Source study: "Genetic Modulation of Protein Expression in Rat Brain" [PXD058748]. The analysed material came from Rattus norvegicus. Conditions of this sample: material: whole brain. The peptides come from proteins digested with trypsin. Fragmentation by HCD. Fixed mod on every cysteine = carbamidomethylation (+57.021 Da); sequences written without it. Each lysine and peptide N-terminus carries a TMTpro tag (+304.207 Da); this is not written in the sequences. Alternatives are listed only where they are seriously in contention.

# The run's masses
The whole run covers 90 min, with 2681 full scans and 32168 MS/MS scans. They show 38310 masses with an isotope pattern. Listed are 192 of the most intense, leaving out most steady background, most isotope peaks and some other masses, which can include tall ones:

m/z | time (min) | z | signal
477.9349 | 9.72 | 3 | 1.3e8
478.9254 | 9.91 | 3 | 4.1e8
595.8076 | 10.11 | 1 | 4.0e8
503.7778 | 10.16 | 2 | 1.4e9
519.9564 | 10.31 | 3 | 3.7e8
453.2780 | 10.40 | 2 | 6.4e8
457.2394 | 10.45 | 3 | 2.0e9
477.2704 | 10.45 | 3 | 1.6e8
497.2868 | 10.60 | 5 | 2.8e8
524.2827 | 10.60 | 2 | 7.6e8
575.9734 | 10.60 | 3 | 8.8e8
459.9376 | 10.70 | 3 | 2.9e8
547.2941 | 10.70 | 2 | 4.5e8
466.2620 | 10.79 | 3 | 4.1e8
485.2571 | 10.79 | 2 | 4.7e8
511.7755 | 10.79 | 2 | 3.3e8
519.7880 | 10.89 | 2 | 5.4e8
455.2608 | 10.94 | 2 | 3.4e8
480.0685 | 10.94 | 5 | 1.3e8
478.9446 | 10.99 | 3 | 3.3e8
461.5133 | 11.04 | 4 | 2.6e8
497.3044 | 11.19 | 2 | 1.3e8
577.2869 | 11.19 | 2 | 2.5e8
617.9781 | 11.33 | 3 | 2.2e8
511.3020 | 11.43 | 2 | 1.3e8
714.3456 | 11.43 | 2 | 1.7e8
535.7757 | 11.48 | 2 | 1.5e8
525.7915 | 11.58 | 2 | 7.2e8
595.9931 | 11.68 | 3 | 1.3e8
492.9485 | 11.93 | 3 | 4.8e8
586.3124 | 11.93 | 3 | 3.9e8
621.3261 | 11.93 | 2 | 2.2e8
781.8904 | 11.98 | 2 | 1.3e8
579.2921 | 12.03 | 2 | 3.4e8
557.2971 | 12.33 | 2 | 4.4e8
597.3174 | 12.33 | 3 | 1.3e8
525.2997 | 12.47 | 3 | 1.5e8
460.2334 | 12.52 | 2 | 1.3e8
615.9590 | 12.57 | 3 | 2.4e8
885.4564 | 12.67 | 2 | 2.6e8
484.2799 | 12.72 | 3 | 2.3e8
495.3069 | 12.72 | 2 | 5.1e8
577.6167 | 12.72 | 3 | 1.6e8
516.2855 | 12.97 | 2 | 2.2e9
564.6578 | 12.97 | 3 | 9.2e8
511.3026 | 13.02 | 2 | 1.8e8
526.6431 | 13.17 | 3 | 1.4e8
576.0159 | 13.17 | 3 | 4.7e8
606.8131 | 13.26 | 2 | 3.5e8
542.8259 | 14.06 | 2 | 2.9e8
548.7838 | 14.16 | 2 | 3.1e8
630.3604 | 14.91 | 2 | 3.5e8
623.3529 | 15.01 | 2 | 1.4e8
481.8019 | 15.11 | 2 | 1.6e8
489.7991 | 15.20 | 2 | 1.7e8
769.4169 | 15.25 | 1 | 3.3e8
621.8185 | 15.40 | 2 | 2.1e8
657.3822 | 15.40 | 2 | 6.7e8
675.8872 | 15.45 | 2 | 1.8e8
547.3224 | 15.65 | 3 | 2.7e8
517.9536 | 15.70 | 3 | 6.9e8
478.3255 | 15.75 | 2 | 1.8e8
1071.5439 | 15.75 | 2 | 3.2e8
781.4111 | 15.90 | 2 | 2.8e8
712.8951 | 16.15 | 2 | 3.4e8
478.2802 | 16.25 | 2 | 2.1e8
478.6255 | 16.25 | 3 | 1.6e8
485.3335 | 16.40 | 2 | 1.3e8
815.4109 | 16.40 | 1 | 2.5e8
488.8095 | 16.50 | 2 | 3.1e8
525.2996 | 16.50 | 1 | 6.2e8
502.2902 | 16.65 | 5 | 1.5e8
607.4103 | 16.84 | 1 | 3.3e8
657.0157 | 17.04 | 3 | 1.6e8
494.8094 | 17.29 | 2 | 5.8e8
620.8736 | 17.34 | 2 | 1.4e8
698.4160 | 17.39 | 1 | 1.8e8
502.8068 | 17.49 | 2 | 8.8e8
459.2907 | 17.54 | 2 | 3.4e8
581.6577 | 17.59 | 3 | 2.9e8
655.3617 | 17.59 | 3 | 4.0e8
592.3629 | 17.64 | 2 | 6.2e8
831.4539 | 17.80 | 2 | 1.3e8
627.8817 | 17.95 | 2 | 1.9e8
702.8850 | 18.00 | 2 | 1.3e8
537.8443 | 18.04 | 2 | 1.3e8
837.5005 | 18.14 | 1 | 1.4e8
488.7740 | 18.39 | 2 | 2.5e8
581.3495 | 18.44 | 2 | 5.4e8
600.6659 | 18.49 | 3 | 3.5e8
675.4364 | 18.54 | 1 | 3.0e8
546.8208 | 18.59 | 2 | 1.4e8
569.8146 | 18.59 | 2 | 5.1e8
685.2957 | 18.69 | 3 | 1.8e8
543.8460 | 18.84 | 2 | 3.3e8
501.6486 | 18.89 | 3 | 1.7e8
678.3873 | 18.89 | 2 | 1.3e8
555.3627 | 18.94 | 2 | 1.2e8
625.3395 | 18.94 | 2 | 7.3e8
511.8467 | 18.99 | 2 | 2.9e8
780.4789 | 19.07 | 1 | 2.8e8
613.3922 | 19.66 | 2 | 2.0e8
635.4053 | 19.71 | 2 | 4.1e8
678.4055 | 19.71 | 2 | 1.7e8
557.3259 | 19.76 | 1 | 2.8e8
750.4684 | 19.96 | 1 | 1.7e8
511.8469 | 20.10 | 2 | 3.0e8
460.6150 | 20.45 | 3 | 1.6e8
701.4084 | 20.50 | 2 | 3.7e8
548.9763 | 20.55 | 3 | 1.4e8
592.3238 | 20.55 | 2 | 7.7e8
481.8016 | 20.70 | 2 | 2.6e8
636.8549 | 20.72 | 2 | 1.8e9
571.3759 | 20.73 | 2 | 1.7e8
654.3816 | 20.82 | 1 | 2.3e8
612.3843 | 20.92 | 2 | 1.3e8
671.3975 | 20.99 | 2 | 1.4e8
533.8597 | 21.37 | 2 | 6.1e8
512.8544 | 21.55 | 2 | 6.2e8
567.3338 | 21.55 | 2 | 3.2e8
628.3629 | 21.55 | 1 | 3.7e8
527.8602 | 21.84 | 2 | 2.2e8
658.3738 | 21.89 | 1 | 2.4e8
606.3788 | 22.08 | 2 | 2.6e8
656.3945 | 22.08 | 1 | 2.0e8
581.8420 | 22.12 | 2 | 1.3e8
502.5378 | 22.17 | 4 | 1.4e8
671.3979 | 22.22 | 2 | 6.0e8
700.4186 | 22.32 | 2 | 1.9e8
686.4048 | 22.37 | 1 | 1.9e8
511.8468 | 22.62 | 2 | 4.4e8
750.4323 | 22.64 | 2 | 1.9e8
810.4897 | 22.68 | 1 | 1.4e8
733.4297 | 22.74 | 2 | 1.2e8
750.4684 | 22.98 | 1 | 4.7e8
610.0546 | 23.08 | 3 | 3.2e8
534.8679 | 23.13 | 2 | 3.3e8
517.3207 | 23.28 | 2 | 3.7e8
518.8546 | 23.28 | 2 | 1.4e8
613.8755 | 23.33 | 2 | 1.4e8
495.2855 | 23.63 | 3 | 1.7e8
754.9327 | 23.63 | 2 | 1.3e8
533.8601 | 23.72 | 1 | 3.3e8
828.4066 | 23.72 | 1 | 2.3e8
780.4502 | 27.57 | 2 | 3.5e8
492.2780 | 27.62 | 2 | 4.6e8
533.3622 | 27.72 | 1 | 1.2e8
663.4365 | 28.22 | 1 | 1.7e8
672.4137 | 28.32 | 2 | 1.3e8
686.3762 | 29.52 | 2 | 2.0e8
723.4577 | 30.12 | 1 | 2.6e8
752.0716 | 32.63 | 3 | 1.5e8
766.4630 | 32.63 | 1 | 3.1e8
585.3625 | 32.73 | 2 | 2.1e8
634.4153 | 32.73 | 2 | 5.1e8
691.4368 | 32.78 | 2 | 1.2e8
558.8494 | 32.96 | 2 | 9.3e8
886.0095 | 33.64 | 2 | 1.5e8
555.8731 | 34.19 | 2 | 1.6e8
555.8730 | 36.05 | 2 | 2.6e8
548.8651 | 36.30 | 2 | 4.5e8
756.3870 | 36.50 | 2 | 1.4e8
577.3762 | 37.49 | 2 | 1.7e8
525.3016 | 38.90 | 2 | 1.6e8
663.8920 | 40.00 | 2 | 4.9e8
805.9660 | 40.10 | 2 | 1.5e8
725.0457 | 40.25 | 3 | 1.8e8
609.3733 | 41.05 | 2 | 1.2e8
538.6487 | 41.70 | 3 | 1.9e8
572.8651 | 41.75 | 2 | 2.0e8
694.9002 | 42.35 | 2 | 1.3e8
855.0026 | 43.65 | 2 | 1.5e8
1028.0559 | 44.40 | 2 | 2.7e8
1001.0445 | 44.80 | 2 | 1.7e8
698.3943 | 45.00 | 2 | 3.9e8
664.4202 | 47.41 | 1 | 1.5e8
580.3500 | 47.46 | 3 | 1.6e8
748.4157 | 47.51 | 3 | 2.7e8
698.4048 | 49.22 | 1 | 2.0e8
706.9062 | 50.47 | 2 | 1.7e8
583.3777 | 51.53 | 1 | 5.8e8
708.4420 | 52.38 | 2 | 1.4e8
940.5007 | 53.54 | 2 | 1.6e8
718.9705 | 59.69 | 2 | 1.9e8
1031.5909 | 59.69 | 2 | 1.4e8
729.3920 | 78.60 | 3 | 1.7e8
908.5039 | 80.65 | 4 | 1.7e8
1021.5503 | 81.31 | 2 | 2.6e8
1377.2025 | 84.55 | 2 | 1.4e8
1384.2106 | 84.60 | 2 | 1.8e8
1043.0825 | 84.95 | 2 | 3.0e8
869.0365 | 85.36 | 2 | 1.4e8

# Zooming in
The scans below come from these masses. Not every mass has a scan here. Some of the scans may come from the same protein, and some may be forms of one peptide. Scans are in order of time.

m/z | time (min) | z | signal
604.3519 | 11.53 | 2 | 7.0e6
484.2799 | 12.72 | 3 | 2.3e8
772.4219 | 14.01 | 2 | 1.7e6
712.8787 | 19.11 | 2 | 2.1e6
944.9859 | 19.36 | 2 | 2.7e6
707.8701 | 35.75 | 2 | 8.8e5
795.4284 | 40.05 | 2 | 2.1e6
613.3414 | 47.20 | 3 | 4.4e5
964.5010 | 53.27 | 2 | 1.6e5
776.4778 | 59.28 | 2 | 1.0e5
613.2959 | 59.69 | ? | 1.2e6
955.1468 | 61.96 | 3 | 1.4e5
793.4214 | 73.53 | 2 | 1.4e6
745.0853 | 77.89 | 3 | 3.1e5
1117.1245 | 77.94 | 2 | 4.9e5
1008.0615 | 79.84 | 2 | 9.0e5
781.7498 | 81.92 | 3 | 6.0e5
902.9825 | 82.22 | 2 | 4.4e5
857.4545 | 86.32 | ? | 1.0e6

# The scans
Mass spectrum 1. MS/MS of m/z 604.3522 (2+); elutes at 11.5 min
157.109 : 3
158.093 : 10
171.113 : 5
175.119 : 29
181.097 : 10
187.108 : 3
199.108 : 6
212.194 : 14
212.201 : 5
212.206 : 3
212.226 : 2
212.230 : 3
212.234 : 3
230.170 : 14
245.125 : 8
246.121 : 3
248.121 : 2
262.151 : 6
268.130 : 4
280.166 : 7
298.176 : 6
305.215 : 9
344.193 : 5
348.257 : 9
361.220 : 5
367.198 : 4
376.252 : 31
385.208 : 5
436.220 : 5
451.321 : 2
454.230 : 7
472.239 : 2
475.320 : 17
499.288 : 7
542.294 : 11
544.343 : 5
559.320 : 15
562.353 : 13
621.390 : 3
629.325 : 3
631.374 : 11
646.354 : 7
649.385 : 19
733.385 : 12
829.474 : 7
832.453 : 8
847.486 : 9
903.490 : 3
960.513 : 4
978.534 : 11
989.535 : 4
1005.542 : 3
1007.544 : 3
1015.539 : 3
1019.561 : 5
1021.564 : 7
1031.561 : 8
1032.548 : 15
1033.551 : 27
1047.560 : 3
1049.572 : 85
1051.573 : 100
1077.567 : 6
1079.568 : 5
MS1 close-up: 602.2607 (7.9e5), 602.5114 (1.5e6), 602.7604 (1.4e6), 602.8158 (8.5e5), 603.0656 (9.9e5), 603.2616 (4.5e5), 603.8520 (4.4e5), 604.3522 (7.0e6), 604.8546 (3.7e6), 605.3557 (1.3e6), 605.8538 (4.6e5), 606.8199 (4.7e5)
Peptide call: AVSSPTVSR
Estimated probability: 0.99
Other candidates: n/a
What each peak is: {"y1-H2O": 157.109, "y1-NH3": 158.093, "y1": 175.119, "y2-NH3": 245.125, "y2": 262.151, "y5 2+": 280.166, "int(PTV)": 298.176, "whole tag": 305.215, "y3-NH3": 344.193, "a1": 348.257, "y3": 361.220, "y7 2+": 367.198, "b1": 376.252, "int(SPTV)": 385.208, "b2": 475.320, "y5-NH3": 542.294, "b3-H2O": 544.343, "y5": 559.320, "b3": 562.353, "a4": 621.390, "y6-NH3": 629.325, "b4-H2O": 631.374, "y6": 646.354, "b4": 649.385, "y7": 733.385, "b6-H2O": 829.474, "y8": 832.453, "b6": 847.486}

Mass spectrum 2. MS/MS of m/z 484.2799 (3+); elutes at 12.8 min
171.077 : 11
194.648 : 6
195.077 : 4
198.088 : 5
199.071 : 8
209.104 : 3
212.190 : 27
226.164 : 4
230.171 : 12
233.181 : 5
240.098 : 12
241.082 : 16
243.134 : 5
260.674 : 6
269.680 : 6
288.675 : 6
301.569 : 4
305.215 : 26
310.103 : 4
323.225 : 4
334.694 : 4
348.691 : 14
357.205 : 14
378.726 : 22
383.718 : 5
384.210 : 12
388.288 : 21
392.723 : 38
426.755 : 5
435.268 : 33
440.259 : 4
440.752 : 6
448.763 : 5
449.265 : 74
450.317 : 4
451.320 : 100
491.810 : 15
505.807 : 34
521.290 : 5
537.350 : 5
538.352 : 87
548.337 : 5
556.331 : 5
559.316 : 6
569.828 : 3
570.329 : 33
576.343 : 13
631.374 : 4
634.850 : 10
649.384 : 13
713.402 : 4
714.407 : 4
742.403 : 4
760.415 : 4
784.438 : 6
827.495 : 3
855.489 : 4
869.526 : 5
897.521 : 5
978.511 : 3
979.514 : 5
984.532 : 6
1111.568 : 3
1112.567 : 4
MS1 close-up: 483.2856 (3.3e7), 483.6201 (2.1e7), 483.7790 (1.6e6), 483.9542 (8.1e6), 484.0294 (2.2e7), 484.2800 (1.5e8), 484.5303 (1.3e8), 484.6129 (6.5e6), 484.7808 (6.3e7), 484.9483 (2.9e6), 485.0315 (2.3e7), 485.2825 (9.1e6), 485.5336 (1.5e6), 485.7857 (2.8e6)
Peptide call: RDHAESK
Estimated probability: 0.90
Other candidates: n/a
What each peak is: {"int(HA)": 209.104, "y1 2+": 226.164, "y2-H2O 2+": 260.674, "y2 2+": 269.680, "b2 2+": 288.675, "whole tag": 305.215, "b3-NH3 2+": 348.691, "b3 2+": 357.205, "b4-H2O 2+": 383.718, "b4-NH3 2+": 384.210, "b4 2+": 392.723, "y1": 451.320, "y2": 538.352, "b2-NH3": 559.316, "b2": 576.343, "y3-H2O": 649.384, "b3": 713.402, "b4": 784.438}

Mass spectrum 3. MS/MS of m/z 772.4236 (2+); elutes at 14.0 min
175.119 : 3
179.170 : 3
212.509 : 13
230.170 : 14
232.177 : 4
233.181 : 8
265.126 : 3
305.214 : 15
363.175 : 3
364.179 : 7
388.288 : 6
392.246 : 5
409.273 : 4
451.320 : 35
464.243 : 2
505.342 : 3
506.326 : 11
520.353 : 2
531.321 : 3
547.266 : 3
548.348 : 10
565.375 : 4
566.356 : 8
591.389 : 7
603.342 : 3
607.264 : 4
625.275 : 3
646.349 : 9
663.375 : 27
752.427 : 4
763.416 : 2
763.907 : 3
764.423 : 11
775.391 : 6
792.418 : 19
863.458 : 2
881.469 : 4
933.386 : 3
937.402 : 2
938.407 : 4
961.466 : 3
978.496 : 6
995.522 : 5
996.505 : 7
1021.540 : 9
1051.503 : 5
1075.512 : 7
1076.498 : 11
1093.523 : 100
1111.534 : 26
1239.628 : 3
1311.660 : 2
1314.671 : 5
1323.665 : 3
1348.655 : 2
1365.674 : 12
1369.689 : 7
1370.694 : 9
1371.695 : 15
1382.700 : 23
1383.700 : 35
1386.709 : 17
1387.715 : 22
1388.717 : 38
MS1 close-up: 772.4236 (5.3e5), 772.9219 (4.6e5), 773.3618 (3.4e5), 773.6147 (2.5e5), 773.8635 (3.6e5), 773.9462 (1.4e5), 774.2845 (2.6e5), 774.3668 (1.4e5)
Peptide call: SRDEWDK
Estimated probability: 0.98
Other candidates: n/a
What each peak is: {"whole tag": 305.214, "b1": 392.246, "y1": 451.320, "a2": 520.353, "b2-NH3": 531.321, "b6 2+": 547.266, "b2": 548.348, "b3-NH3": 646.349, "b3": 663.375, "y3": 752.427, "precursor-H2O 2+": 763.416, "precursor-NH3 2+": 763.907, "a4": 764.423, "b4-NH3": 775.391, "b4": 792.418, "y4-H2O": 863.458, "y4": 881.469, "b5-NH3": 961.466, "b5": 978.496, "y5": 996.505, "b6-H2O": 1075.512, "b6-NH3": 1076.498, "b6": 1093.523}

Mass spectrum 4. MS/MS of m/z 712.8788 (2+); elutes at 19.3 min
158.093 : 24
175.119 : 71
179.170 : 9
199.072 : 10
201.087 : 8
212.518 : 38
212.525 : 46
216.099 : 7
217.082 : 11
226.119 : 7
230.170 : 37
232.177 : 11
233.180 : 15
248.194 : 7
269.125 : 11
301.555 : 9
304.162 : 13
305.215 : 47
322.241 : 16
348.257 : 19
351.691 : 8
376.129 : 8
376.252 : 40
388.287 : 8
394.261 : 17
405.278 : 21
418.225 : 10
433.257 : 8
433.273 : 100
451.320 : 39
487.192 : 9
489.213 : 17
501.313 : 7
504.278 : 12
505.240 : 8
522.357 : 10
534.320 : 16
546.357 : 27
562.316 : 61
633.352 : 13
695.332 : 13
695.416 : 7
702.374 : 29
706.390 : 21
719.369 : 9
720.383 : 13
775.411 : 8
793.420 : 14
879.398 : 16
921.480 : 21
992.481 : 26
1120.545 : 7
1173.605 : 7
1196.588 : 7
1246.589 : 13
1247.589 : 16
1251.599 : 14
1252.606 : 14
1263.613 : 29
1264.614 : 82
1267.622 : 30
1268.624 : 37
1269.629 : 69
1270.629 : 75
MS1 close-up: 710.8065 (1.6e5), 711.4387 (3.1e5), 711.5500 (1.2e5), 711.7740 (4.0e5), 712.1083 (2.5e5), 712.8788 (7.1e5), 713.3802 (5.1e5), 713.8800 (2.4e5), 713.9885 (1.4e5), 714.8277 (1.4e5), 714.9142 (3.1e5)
Peptide call: QICSQLSER
Estimated probability: 0.99
Other candidates: n/a
What each peak is: {"y1-NH3": 158.093, "y1": 175.119, "y2": 304.162, "whole tag": 305.215, "int(CSQ)": 376.129, "a1": 405.278, "b1": 433.273, "int(ICSQ)": 489.213, "y4": 504.278, "b2": 546.357, "b3": 706.390, "y6": 719.369, "b4-H2O": 775.411, "b4": 793.420, "y7": 879.398, "b5": 921.480, "y8": 992.481}

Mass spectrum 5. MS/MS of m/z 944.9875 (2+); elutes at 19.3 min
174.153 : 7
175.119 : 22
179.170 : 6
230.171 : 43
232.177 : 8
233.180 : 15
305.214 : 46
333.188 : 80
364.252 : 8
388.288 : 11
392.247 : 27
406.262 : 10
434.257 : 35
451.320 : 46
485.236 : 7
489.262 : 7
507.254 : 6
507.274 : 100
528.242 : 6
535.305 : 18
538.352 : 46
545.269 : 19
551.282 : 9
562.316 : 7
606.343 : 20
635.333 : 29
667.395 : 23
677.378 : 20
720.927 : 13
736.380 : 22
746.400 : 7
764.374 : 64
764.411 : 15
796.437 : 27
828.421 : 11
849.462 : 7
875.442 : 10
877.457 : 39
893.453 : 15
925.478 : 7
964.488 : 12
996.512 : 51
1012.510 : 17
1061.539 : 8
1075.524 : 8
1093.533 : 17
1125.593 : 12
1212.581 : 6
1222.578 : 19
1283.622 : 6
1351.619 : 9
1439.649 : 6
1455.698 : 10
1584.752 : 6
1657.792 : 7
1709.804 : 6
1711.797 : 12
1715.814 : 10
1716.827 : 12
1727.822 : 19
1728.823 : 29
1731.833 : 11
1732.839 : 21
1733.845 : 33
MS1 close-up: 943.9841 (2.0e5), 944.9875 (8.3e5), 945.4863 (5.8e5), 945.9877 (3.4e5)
Peptide call: SDQELSEEESK
Estimated probability: 0.99
Other candidates: n/a
What each peak is: {"whole tag": 305.214, "a1": 364.252, "b1": 392.247, "y1": 451.320, "b2-H2O": 489.262, "b2": 507.274, "y2": 538.352, "b3": 635.333, "y3": 667.395, "a4": 736.380, "b4": 764.374, "y4": 796.437, "a5": 849.462, "b5": 877.457, "y5": 925.478, "b6": 964.488, "y6": 1012.510, "b7-H2O": 1075.524, "b7": 1093.533, "y7": 1125.593, "b8": 1222.578, "b9": 1351.619}

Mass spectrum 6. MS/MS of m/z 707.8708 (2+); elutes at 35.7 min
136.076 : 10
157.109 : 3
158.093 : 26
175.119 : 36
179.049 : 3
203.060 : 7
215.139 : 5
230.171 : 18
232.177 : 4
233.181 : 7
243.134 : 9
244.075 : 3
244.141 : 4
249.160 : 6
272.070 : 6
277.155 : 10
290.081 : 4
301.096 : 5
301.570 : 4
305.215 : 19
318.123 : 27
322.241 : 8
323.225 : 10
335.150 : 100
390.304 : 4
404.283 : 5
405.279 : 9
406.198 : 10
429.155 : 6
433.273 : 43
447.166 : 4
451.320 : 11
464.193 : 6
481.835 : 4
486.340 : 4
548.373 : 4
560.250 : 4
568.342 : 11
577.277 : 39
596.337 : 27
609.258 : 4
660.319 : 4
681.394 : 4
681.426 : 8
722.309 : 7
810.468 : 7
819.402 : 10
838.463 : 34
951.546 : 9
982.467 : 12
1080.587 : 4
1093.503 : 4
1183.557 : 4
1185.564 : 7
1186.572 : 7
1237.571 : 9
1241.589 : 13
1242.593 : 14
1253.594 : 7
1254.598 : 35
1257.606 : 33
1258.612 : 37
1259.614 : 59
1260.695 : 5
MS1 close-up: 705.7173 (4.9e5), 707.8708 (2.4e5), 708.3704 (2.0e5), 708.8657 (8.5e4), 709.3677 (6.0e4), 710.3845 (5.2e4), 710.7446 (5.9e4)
Peptide call: QYLELECR
Estimated probability: 0.99
Other candidates: n/a
What each peak is: {"Y immonium": 136.076, "y1-H2O": 157.109, "y1-NH3": 158.093, "y1": 175.119, "int(LE-CO)": 215.139, "int(LE)": 243.134, "int(YL-CO)": 249.160, "int(EC-H2O)": 272.070, "int(YL)": 277.155, "int(EC)": 290.081, "whole tag": 305.215, "y2-NH3": 318.123, "y2": 335.150, "a1": 405.279, "int(YLE)": 406.198, "b1": 433.273, "y3-NH3": 447.166, "y3": 464.193, "y4-NH3": 560.250, "a2": 568.342, "y4": 577.277, "b2": 596.337, "a3": 681.426, "a4": 810.468, "y6": 819.402, "b4": 838.463, "b5": 951.546, "y7": 982.467, "b6": 1080.587}

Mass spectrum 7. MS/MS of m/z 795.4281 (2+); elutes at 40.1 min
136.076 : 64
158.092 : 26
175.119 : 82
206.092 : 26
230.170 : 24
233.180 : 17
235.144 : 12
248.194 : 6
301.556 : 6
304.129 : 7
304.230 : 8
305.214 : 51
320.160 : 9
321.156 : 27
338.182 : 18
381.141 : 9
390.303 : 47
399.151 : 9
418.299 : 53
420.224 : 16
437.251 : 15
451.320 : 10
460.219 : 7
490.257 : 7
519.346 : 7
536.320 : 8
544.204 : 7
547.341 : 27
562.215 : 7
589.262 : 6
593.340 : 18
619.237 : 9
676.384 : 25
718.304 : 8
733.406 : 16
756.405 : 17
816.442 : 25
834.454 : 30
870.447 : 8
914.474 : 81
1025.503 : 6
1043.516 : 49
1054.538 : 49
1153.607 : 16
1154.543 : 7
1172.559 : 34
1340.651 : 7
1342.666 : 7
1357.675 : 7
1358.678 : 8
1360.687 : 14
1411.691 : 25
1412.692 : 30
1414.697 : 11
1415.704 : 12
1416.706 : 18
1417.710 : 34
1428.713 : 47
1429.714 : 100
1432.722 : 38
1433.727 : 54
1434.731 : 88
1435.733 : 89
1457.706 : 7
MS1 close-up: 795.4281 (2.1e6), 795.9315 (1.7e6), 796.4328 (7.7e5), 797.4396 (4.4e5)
Peptide call: IEEGTYGVVYR
Estimated probability: 0.99
Other candidates: n/a
What each peak is: {"Y immonium": 136.076, "y1-NH3": 158.092, "y1": 175.119, "whole tag": 305.214, "int(YGV)": 320.160, "y2-NH3": 321.156, "y2": 338.182, "a1": 390.303, "b1": 418.299, "y3-NH3": 420.224, "y3": 437.251, "a2": 519.346, "y4": 536.320, "b2": 547.341, "y5": 593.340, "b3": 676.384, "b4": 733.406, "y6": 756.405, "b5-H2O": 816.442, "b5": 834.454, "y8": 914.474, "y9-H2O": 1025.503, "y9": 1043.516, "b7": 1054.538, "b8": 1153.607, "y10-H2O": 1154.543, "y10": 1172.559}

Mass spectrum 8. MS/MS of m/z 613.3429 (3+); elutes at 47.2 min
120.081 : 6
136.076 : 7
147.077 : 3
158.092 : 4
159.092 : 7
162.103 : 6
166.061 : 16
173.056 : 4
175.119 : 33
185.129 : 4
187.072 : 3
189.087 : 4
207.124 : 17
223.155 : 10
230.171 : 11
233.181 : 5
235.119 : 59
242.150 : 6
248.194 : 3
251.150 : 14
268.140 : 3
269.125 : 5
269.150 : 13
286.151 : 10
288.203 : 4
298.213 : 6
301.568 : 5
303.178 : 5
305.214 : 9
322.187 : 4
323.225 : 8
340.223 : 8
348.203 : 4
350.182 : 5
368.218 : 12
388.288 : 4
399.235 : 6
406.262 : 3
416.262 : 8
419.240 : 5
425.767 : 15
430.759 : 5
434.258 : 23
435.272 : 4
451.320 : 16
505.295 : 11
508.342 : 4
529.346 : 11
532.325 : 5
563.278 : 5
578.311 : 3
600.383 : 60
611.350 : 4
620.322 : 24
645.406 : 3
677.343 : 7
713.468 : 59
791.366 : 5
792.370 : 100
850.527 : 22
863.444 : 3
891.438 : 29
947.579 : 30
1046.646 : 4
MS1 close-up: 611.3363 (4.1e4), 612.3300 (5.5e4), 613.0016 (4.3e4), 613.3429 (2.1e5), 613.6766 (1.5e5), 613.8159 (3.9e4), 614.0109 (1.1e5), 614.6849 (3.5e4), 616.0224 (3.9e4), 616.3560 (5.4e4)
Peptide call: EADGDVPHLALLQR
Estimated probability: 0.99
Other candidates: n/a
What each peak is: {"y1-NH3": 158.092, "int(DG)": 173.056, "y1": 175.119, "int(LA)": 185.129, "int(AD)": 187.072, "int(PH-CO)": 207.124, "int(HL-CO)": 223.155, "int(PH)": 235.119, "int(LQ)": 242.150, "int(HL)": 251.150, "y2-NH3": 286.151, "int(LAL)": 298.213, "y2": 303.178, "whole tag": 305.214, "int(HLA)": 322.187, "int(PHL)": 348.203, "y3-NH3": 399.235, "a1": 406.262, "y3": 416.262, "int(PHLA)": 419.240, "y7 2+": 425.767, "b1": 434.258, "int(HLAL)": 435.272, "b2": 505.295, "y4": 529.346, "int(PHLAL)": 532.325, "b8 2+": 563.278, "y5": 600.383, "b3": 620.322, "int(PHLALL)": 645.406, "b4": 677.343, "y6": 713.468, "b5": 792.370, "y7": 850.527, "a6": 863.444, "b6": 891.438, "y8": 947.579, "y9": 1046.646}

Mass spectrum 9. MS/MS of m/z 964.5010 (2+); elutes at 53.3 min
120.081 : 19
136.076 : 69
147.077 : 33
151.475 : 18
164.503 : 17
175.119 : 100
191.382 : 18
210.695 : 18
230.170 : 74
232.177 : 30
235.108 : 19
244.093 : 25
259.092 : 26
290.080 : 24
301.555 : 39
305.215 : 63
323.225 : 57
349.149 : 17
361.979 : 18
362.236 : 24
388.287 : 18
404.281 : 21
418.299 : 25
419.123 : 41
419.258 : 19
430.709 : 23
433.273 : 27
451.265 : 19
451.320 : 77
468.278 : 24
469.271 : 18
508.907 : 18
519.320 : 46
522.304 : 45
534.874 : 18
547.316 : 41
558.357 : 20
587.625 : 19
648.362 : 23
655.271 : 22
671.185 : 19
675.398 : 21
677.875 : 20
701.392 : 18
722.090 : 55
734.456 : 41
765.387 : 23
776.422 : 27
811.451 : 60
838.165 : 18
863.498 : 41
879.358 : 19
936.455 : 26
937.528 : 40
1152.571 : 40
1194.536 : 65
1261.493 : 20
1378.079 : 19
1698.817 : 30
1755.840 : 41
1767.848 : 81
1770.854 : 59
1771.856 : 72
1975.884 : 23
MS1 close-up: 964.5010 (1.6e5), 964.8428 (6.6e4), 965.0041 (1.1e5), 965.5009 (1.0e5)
Peptide call: GGQTQCEELVAYLR
Estimated probability: 0.99
Other candidates: n/a
What each peak is: {"Y immonium": 136.076, "y1": 175.119, "whole tag": 305.215, "b1": 362.236, "int(CEE)": 419.123, "b2": 419.258, "y3": 451.265, "a3": 519.320, "y4": 522.304, "b3": 547.316, "b4": 648.362, "y6": 734.456, "b5": 776.422, "y7": 863.498, "b6": 936.455, "y9": 1152.571, "b8": 1194.536}

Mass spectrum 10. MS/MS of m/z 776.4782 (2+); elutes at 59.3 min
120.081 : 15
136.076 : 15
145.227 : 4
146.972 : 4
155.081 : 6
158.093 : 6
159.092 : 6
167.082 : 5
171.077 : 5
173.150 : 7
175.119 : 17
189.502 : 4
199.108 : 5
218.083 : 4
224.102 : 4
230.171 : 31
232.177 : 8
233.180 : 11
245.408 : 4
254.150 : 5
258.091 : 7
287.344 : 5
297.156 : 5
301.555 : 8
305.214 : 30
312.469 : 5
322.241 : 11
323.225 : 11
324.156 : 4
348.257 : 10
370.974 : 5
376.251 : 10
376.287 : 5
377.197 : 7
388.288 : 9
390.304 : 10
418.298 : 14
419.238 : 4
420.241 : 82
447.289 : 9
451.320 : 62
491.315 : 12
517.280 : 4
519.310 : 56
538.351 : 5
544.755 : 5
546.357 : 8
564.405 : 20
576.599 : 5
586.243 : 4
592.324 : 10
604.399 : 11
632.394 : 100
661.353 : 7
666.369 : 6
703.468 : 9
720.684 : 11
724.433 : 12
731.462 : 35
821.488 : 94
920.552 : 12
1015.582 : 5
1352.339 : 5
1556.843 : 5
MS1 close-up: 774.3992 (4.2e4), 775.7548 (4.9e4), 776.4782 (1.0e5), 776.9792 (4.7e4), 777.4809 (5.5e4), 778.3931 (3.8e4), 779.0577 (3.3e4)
Peptide call: DVLVPCLK
Estimated probability: 0.99
Other candidates: n/a
What each peak is: {"int(PC)": 258.091, "whole tag": 305.214, "b1": 420.241, "y1": 451.320, "a2": 491.315, "b2": 519.310, "y2": 564.405, "a3": 604.399, "b3": 632.394, "a4": 703.468, "y3": 724.433, "b4": 731.462, "y4": 821.488, "y5": 920.552}

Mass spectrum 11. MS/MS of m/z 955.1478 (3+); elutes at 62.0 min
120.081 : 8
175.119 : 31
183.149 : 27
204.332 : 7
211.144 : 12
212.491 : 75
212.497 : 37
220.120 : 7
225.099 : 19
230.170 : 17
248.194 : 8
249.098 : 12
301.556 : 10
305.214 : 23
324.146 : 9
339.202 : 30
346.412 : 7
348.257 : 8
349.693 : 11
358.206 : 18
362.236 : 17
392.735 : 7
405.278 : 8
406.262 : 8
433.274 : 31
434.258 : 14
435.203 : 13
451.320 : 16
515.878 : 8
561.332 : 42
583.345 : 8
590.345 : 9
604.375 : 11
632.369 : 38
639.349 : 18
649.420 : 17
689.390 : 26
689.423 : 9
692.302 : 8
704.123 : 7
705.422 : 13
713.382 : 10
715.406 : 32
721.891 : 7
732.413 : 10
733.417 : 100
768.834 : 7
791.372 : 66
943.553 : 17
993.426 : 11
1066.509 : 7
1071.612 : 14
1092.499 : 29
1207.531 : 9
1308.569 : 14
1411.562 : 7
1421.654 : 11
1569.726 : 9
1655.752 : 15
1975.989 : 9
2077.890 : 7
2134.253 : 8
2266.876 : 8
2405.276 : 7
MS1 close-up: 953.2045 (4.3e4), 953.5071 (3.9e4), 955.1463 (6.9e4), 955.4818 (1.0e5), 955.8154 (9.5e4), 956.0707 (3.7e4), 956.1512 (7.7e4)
Peptide call: GAQATPIQHSFLTDVSDVQEMER
Estimated probability: 0.99
Other candidates: n/a
What each peak is: {"F immonium": 120.081, "y1": 175.119, "int(PI-CO)": 183.149, "int(PI)": 211.144, "int(HS)": 225.099, "whole tag": 305.214, "int(PIQ)": 339.202, "b1": 362.236, "a2": 405.278, "b2": 433.274, "y3": 435.203, "b3": 561.332, "a4": 604.375, "b4": 632.369, "b10-H2O 2+": 639.349, "y5": 692.302, "a5": 705.422, "b11-NH3 2+": 713.382, "b5-H2O": 715.406, "b11 2+": 721.891, "b5": 733.417, "y6": 791.372, "b7": 943.553, "y8": 993.426, "b8": 1071.612, "y9": 1092.499, "y10": 1207.531, "y11": 1308.569, "y12": 1421.654, "y14": 1655.752}

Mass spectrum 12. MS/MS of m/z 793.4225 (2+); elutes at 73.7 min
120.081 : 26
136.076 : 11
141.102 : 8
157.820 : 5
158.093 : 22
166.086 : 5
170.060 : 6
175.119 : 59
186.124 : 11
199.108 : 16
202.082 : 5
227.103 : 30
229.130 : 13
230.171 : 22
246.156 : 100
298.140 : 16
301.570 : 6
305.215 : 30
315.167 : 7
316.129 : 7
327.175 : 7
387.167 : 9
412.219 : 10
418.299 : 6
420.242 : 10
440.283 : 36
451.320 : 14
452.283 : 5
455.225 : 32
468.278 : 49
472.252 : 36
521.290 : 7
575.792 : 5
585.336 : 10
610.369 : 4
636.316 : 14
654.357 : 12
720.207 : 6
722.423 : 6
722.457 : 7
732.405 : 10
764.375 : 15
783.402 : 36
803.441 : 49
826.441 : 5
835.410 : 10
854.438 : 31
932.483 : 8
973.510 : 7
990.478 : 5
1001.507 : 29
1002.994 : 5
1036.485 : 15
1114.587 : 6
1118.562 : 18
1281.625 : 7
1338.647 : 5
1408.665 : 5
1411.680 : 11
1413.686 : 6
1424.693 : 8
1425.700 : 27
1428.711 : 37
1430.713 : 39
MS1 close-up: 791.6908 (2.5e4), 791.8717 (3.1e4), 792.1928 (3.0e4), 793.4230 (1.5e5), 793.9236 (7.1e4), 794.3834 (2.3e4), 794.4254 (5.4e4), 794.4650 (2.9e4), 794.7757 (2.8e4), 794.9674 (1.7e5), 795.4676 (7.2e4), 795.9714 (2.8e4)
Peptide call: YWEAFLPEAR
Estimated probability: 0.99
Other candidates: n/a
What each peak is: {"F immonium": 120.081, "Y immonium": 136.076, "y1-NH3": 158.093, "y1": 175.119, "int(PE-CO)": 199.108, "int(PE)": 227.103, "y2-NH3": 229.130, "y2": 246.156, "int(PEA)": 298.140, "whole tag": 305.215, "int(WE)": 316.129, "int(WEA)": 387.167, "a1": 440.283, "y4-NH3": 455.225, "b1": 468.278, "y4": 472.252, "y5": 585.336, "b2": 654.357, "y6": 732.405, "b3": 783.402, "y7": 803.441, "a4": 826.441, "b4": 854.438, "y8": 932.483, "a5": 973.510, "b5": 1001.507, "b6": 1114.587, "y9": 1118.562}

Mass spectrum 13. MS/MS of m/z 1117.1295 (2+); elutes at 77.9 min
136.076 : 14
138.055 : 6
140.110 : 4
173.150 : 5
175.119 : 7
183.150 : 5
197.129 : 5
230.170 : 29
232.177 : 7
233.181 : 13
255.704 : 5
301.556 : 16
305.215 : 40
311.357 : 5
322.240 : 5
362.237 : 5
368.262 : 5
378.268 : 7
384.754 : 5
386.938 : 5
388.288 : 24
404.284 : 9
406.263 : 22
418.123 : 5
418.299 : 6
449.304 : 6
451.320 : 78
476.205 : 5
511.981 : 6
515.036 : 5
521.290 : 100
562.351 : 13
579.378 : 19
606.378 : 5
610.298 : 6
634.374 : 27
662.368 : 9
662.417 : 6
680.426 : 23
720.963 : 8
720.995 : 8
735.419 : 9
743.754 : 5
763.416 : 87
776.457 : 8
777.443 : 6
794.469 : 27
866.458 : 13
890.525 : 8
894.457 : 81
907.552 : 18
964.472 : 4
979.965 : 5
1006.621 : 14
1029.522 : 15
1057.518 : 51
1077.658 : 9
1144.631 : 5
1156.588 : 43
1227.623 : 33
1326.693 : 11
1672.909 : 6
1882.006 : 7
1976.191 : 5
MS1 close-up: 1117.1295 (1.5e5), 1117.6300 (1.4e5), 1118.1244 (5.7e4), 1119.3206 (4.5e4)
Peptide call: TDLEMYVAVLNTQK
Estimated probability: 0.99
Other candidates: n/a
What each peak is: {"Y immonium": 136.076, "whole tag": 305.215, "a1": 378.268, "b1": 406.263, "y1": 451.320, "b2": 521.290, "y2-NH3": 562.351, "y2": 579.378, "a3": 606.378, "b3": 634.374, "y3-H2O": 662.417, "y3": 680.426, "a4": 735.419, "b4": 763.416, "y4-H2O": 776.457, "y4-NH3": 777.443, "y4": 794.469, "a5": 866.458, "y5-NH3": 890.525, "b5": 894.457, "y5": 907.552, "y6": 1006.621, "a6": 1029.522, "b6": 1057.518, "y7": 1077.658, "b7": 1156.588, "b8": 1227.623, "b9": 1326.693}

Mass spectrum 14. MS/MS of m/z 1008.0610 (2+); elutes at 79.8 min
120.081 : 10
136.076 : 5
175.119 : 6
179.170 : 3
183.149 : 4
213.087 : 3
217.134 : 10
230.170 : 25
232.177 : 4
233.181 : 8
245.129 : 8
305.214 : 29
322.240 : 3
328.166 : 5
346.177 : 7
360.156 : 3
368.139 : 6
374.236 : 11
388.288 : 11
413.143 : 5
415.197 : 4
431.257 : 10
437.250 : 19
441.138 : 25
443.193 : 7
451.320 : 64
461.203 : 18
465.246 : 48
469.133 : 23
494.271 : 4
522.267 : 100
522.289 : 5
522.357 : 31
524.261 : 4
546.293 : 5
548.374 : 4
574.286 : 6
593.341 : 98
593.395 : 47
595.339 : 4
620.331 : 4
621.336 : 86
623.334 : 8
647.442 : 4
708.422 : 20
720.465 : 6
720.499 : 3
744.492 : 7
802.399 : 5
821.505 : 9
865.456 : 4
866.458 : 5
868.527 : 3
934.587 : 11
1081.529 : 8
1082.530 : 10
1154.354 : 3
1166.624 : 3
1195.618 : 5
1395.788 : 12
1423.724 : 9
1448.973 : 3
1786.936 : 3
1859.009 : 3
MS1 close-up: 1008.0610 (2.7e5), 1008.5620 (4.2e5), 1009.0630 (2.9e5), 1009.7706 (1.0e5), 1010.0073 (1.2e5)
Peptide call: CGVPFTDLLDAAK
Estimated probability: 0.99
Other candidates: n/a
What each peak is: {"F immonium": 120.081, "int(PF-CO)": 217.134, "int(PF)": 245.129, "whole tag": 305.214, "int(PFT-H2O)": 328.166, "int(PFT)": 346.177, "a1": 437.250, "y1": 451.320, "int(PFTD)": 461.203, "b1": 465.246, "a2": 494.271, "b2": 522.267, "y2": 522.357, "int(PFTDL)": 574.286, "a3": 593.341, "y3": 593.395, "b3": 621.336, "y4": 708.422, "y5": 821.505, "b5": 865.456, "y6": 934.587, "b7": 1081.529, "b7 iso1": 1082.530}

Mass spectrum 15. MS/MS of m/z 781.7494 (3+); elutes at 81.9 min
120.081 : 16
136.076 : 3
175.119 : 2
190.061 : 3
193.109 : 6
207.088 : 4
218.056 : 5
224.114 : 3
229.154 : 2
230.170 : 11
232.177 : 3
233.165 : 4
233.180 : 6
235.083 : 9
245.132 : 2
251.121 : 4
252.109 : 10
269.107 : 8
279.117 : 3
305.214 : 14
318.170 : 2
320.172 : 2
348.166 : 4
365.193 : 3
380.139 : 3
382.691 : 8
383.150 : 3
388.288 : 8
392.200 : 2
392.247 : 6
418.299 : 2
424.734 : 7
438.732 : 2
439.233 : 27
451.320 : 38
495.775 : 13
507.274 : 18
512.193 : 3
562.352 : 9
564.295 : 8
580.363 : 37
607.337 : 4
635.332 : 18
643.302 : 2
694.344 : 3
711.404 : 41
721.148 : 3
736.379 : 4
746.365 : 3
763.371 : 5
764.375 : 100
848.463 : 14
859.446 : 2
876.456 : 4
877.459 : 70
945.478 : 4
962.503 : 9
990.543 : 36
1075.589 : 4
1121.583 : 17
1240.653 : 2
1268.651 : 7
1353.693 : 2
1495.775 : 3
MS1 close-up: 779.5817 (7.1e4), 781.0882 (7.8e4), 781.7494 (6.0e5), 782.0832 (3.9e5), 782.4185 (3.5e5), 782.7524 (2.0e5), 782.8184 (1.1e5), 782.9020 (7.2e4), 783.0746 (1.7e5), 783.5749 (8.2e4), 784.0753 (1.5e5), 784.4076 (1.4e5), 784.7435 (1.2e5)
Peptide call: SDGAELLMFLNHMEK
Estimated probability: 0.99
Other candidates: n/a
What each peak is: {"F immonium": 120.081, "int(NH-CO)": 224.114, "int(LM)": 245.132, "int(MF-CO)": 251.121, "int(NH)": 252.109, "int(HM)": 269.107, "int(MF)": 279.117, "whole tag": 305.214, "int(LNH)": 365.193, "int(NHM)": 383.150, "int(LMF)": 392.200, "b1": 392.247, "y4 2+": 424.734, "y1": 451.320, "b2": 507.274, "int(NHME)": 512.193, "y2-H2O": 562.352, "b3": 564.295, "y2": 580.363, "a4": 607.337, "b4": 635.332, "y3": 711.404, "a5": 736.379, "b5-H2O": 746.365, "b5": 764.375, "y4": 848.463, "b6-H2O": 859.446, "b6": 877.459, "y5-NH3": 945.478, "y5": 962.503, "b7": 990.543, "y6": 1075.589, "b8": 1121.583, "a9": 1240.653, "b9": 1268.651, "y8": 1353.693, "b11": 1495.775}

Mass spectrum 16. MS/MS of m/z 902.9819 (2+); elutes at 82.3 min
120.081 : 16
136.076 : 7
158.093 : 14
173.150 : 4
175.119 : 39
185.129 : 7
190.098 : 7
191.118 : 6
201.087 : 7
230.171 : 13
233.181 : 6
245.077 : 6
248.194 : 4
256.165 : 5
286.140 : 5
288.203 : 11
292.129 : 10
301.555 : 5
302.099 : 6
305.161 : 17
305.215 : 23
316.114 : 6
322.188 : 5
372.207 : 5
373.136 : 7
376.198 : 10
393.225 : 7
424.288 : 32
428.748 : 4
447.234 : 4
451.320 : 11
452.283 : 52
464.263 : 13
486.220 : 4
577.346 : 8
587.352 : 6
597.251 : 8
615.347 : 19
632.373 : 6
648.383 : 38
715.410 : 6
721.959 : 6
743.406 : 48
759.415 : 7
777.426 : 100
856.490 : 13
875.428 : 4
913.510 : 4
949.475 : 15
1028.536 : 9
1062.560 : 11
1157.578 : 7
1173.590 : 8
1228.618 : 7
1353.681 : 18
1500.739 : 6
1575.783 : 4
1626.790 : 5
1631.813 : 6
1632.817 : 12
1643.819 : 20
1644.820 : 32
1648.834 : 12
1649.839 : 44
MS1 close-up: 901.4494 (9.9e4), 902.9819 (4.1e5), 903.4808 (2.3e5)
Peptide call: FYQLGDEALAAFR
Estimated probability: 0.99
Other candidates: n/a
What each peak is: {"F immonium": 120.081, "Y immonium": 136.076, "y1-NH3": 158.093, "y1": 175.119, "int(AL)": 185.129, "int(EA)": 201.087, "int(DE)": 245.077, "int(ALA)": 256.165, "int(LGD)": 286.140, "int(YQ)": 292.129, "int(GDE)": 302.099, "y2-NH3": 305.161, "whole tag": 305.215, "int(DEA)": 316.114, "y2": 322.188, "int(GDEA)": 373.136, "y3-NH3": 376.198, "y3": 393.225, "a1": 424.288, "y4-NH3": 447.234, "b1": 452.283, "y4": 464.263, "y5": 577.346, "a2": 587.352, "b2": 615.347, "y6": 648.383, "a3": 715.410, "b3": 743.406, "y7-H2O": 759.415, "y7": 777.426, "b4": 856.490, "y8-NH3": 875.428, "b5": 913.510, "y9": 949.475, "b6": 1028.536, "y10": 1062.560, "b7": 1157.578, "y11-NH3": 1173.590, "b8": 1228.618, "y12": 1353.681}

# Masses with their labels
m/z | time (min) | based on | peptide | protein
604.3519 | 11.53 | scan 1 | AVSSPTVSR | Tppp
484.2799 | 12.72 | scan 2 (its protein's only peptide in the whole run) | RDHAESK | Impg1 (rests on one peptide)
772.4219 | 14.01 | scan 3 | SRDEWDK | Ampd2
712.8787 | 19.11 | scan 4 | QICSQLSER | Rabgap1
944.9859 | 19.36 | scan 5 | SDQELSEEESK | Sacs
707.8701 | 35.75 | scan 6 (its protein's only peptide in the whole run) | QYLELECR | Taok1 (rests on one peptide)
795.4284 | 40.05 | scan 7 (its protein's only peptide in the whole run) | IEEGTYGVVYR | Protein kinase domain-containing protein (A0ABK0LRM0) (rests on one peptide)
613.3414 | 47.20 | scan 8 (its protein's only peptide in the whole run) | EADGDVPHLALLQR | Similar to 2310047B19Rik protein (Predicted), isoform CRA_a (A6JNW4) (rests on one peptide)
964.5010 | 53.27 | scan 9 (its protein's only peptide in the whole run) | GGQTQCEELVAYLR | Itgav (rests on one peptide)
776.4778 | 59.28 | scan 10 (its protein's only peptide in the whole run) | DVLVPCLK | Nbr1 (rests on one peptide)
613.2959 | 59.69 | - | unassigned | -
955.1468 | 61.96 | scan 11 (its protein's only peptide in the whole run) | GAQATPIQHSFLTDVSDVQEMER | Ccdc28a (rests on one peptide)
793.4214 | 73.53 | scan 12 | YWEAFLPEAR | Snx1
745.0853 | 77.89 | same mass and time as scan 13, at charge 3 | TDLEMYVAVLNTQK | Rabep1
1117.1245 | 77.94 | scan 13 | TDLEMYVAVLNTQK | Rabep1
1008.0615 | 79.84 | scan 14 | CGVPFTDLLDAAK | Ampd2
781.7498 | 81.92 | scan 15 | SDGAELLMFLNHMEK | Sacs
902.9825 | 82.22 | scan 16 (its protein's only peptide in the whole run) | FYQLGDEALAAFR | Kcna6 (rests on one peptide)
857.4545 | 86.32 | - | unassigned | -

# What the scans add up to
- Scans 3 and 14: 2 peptides of AMP deaminase 2 (Ampd2, Q02356). These scans cover residues 176-188 and 493-499 of its 824 residues.
- Scans 5 and 15: 2 peptides of Sacsin (Sacs, D4A1D3). These scans cover residues 1353-1363 and 2742-2756 of its 4590 residues.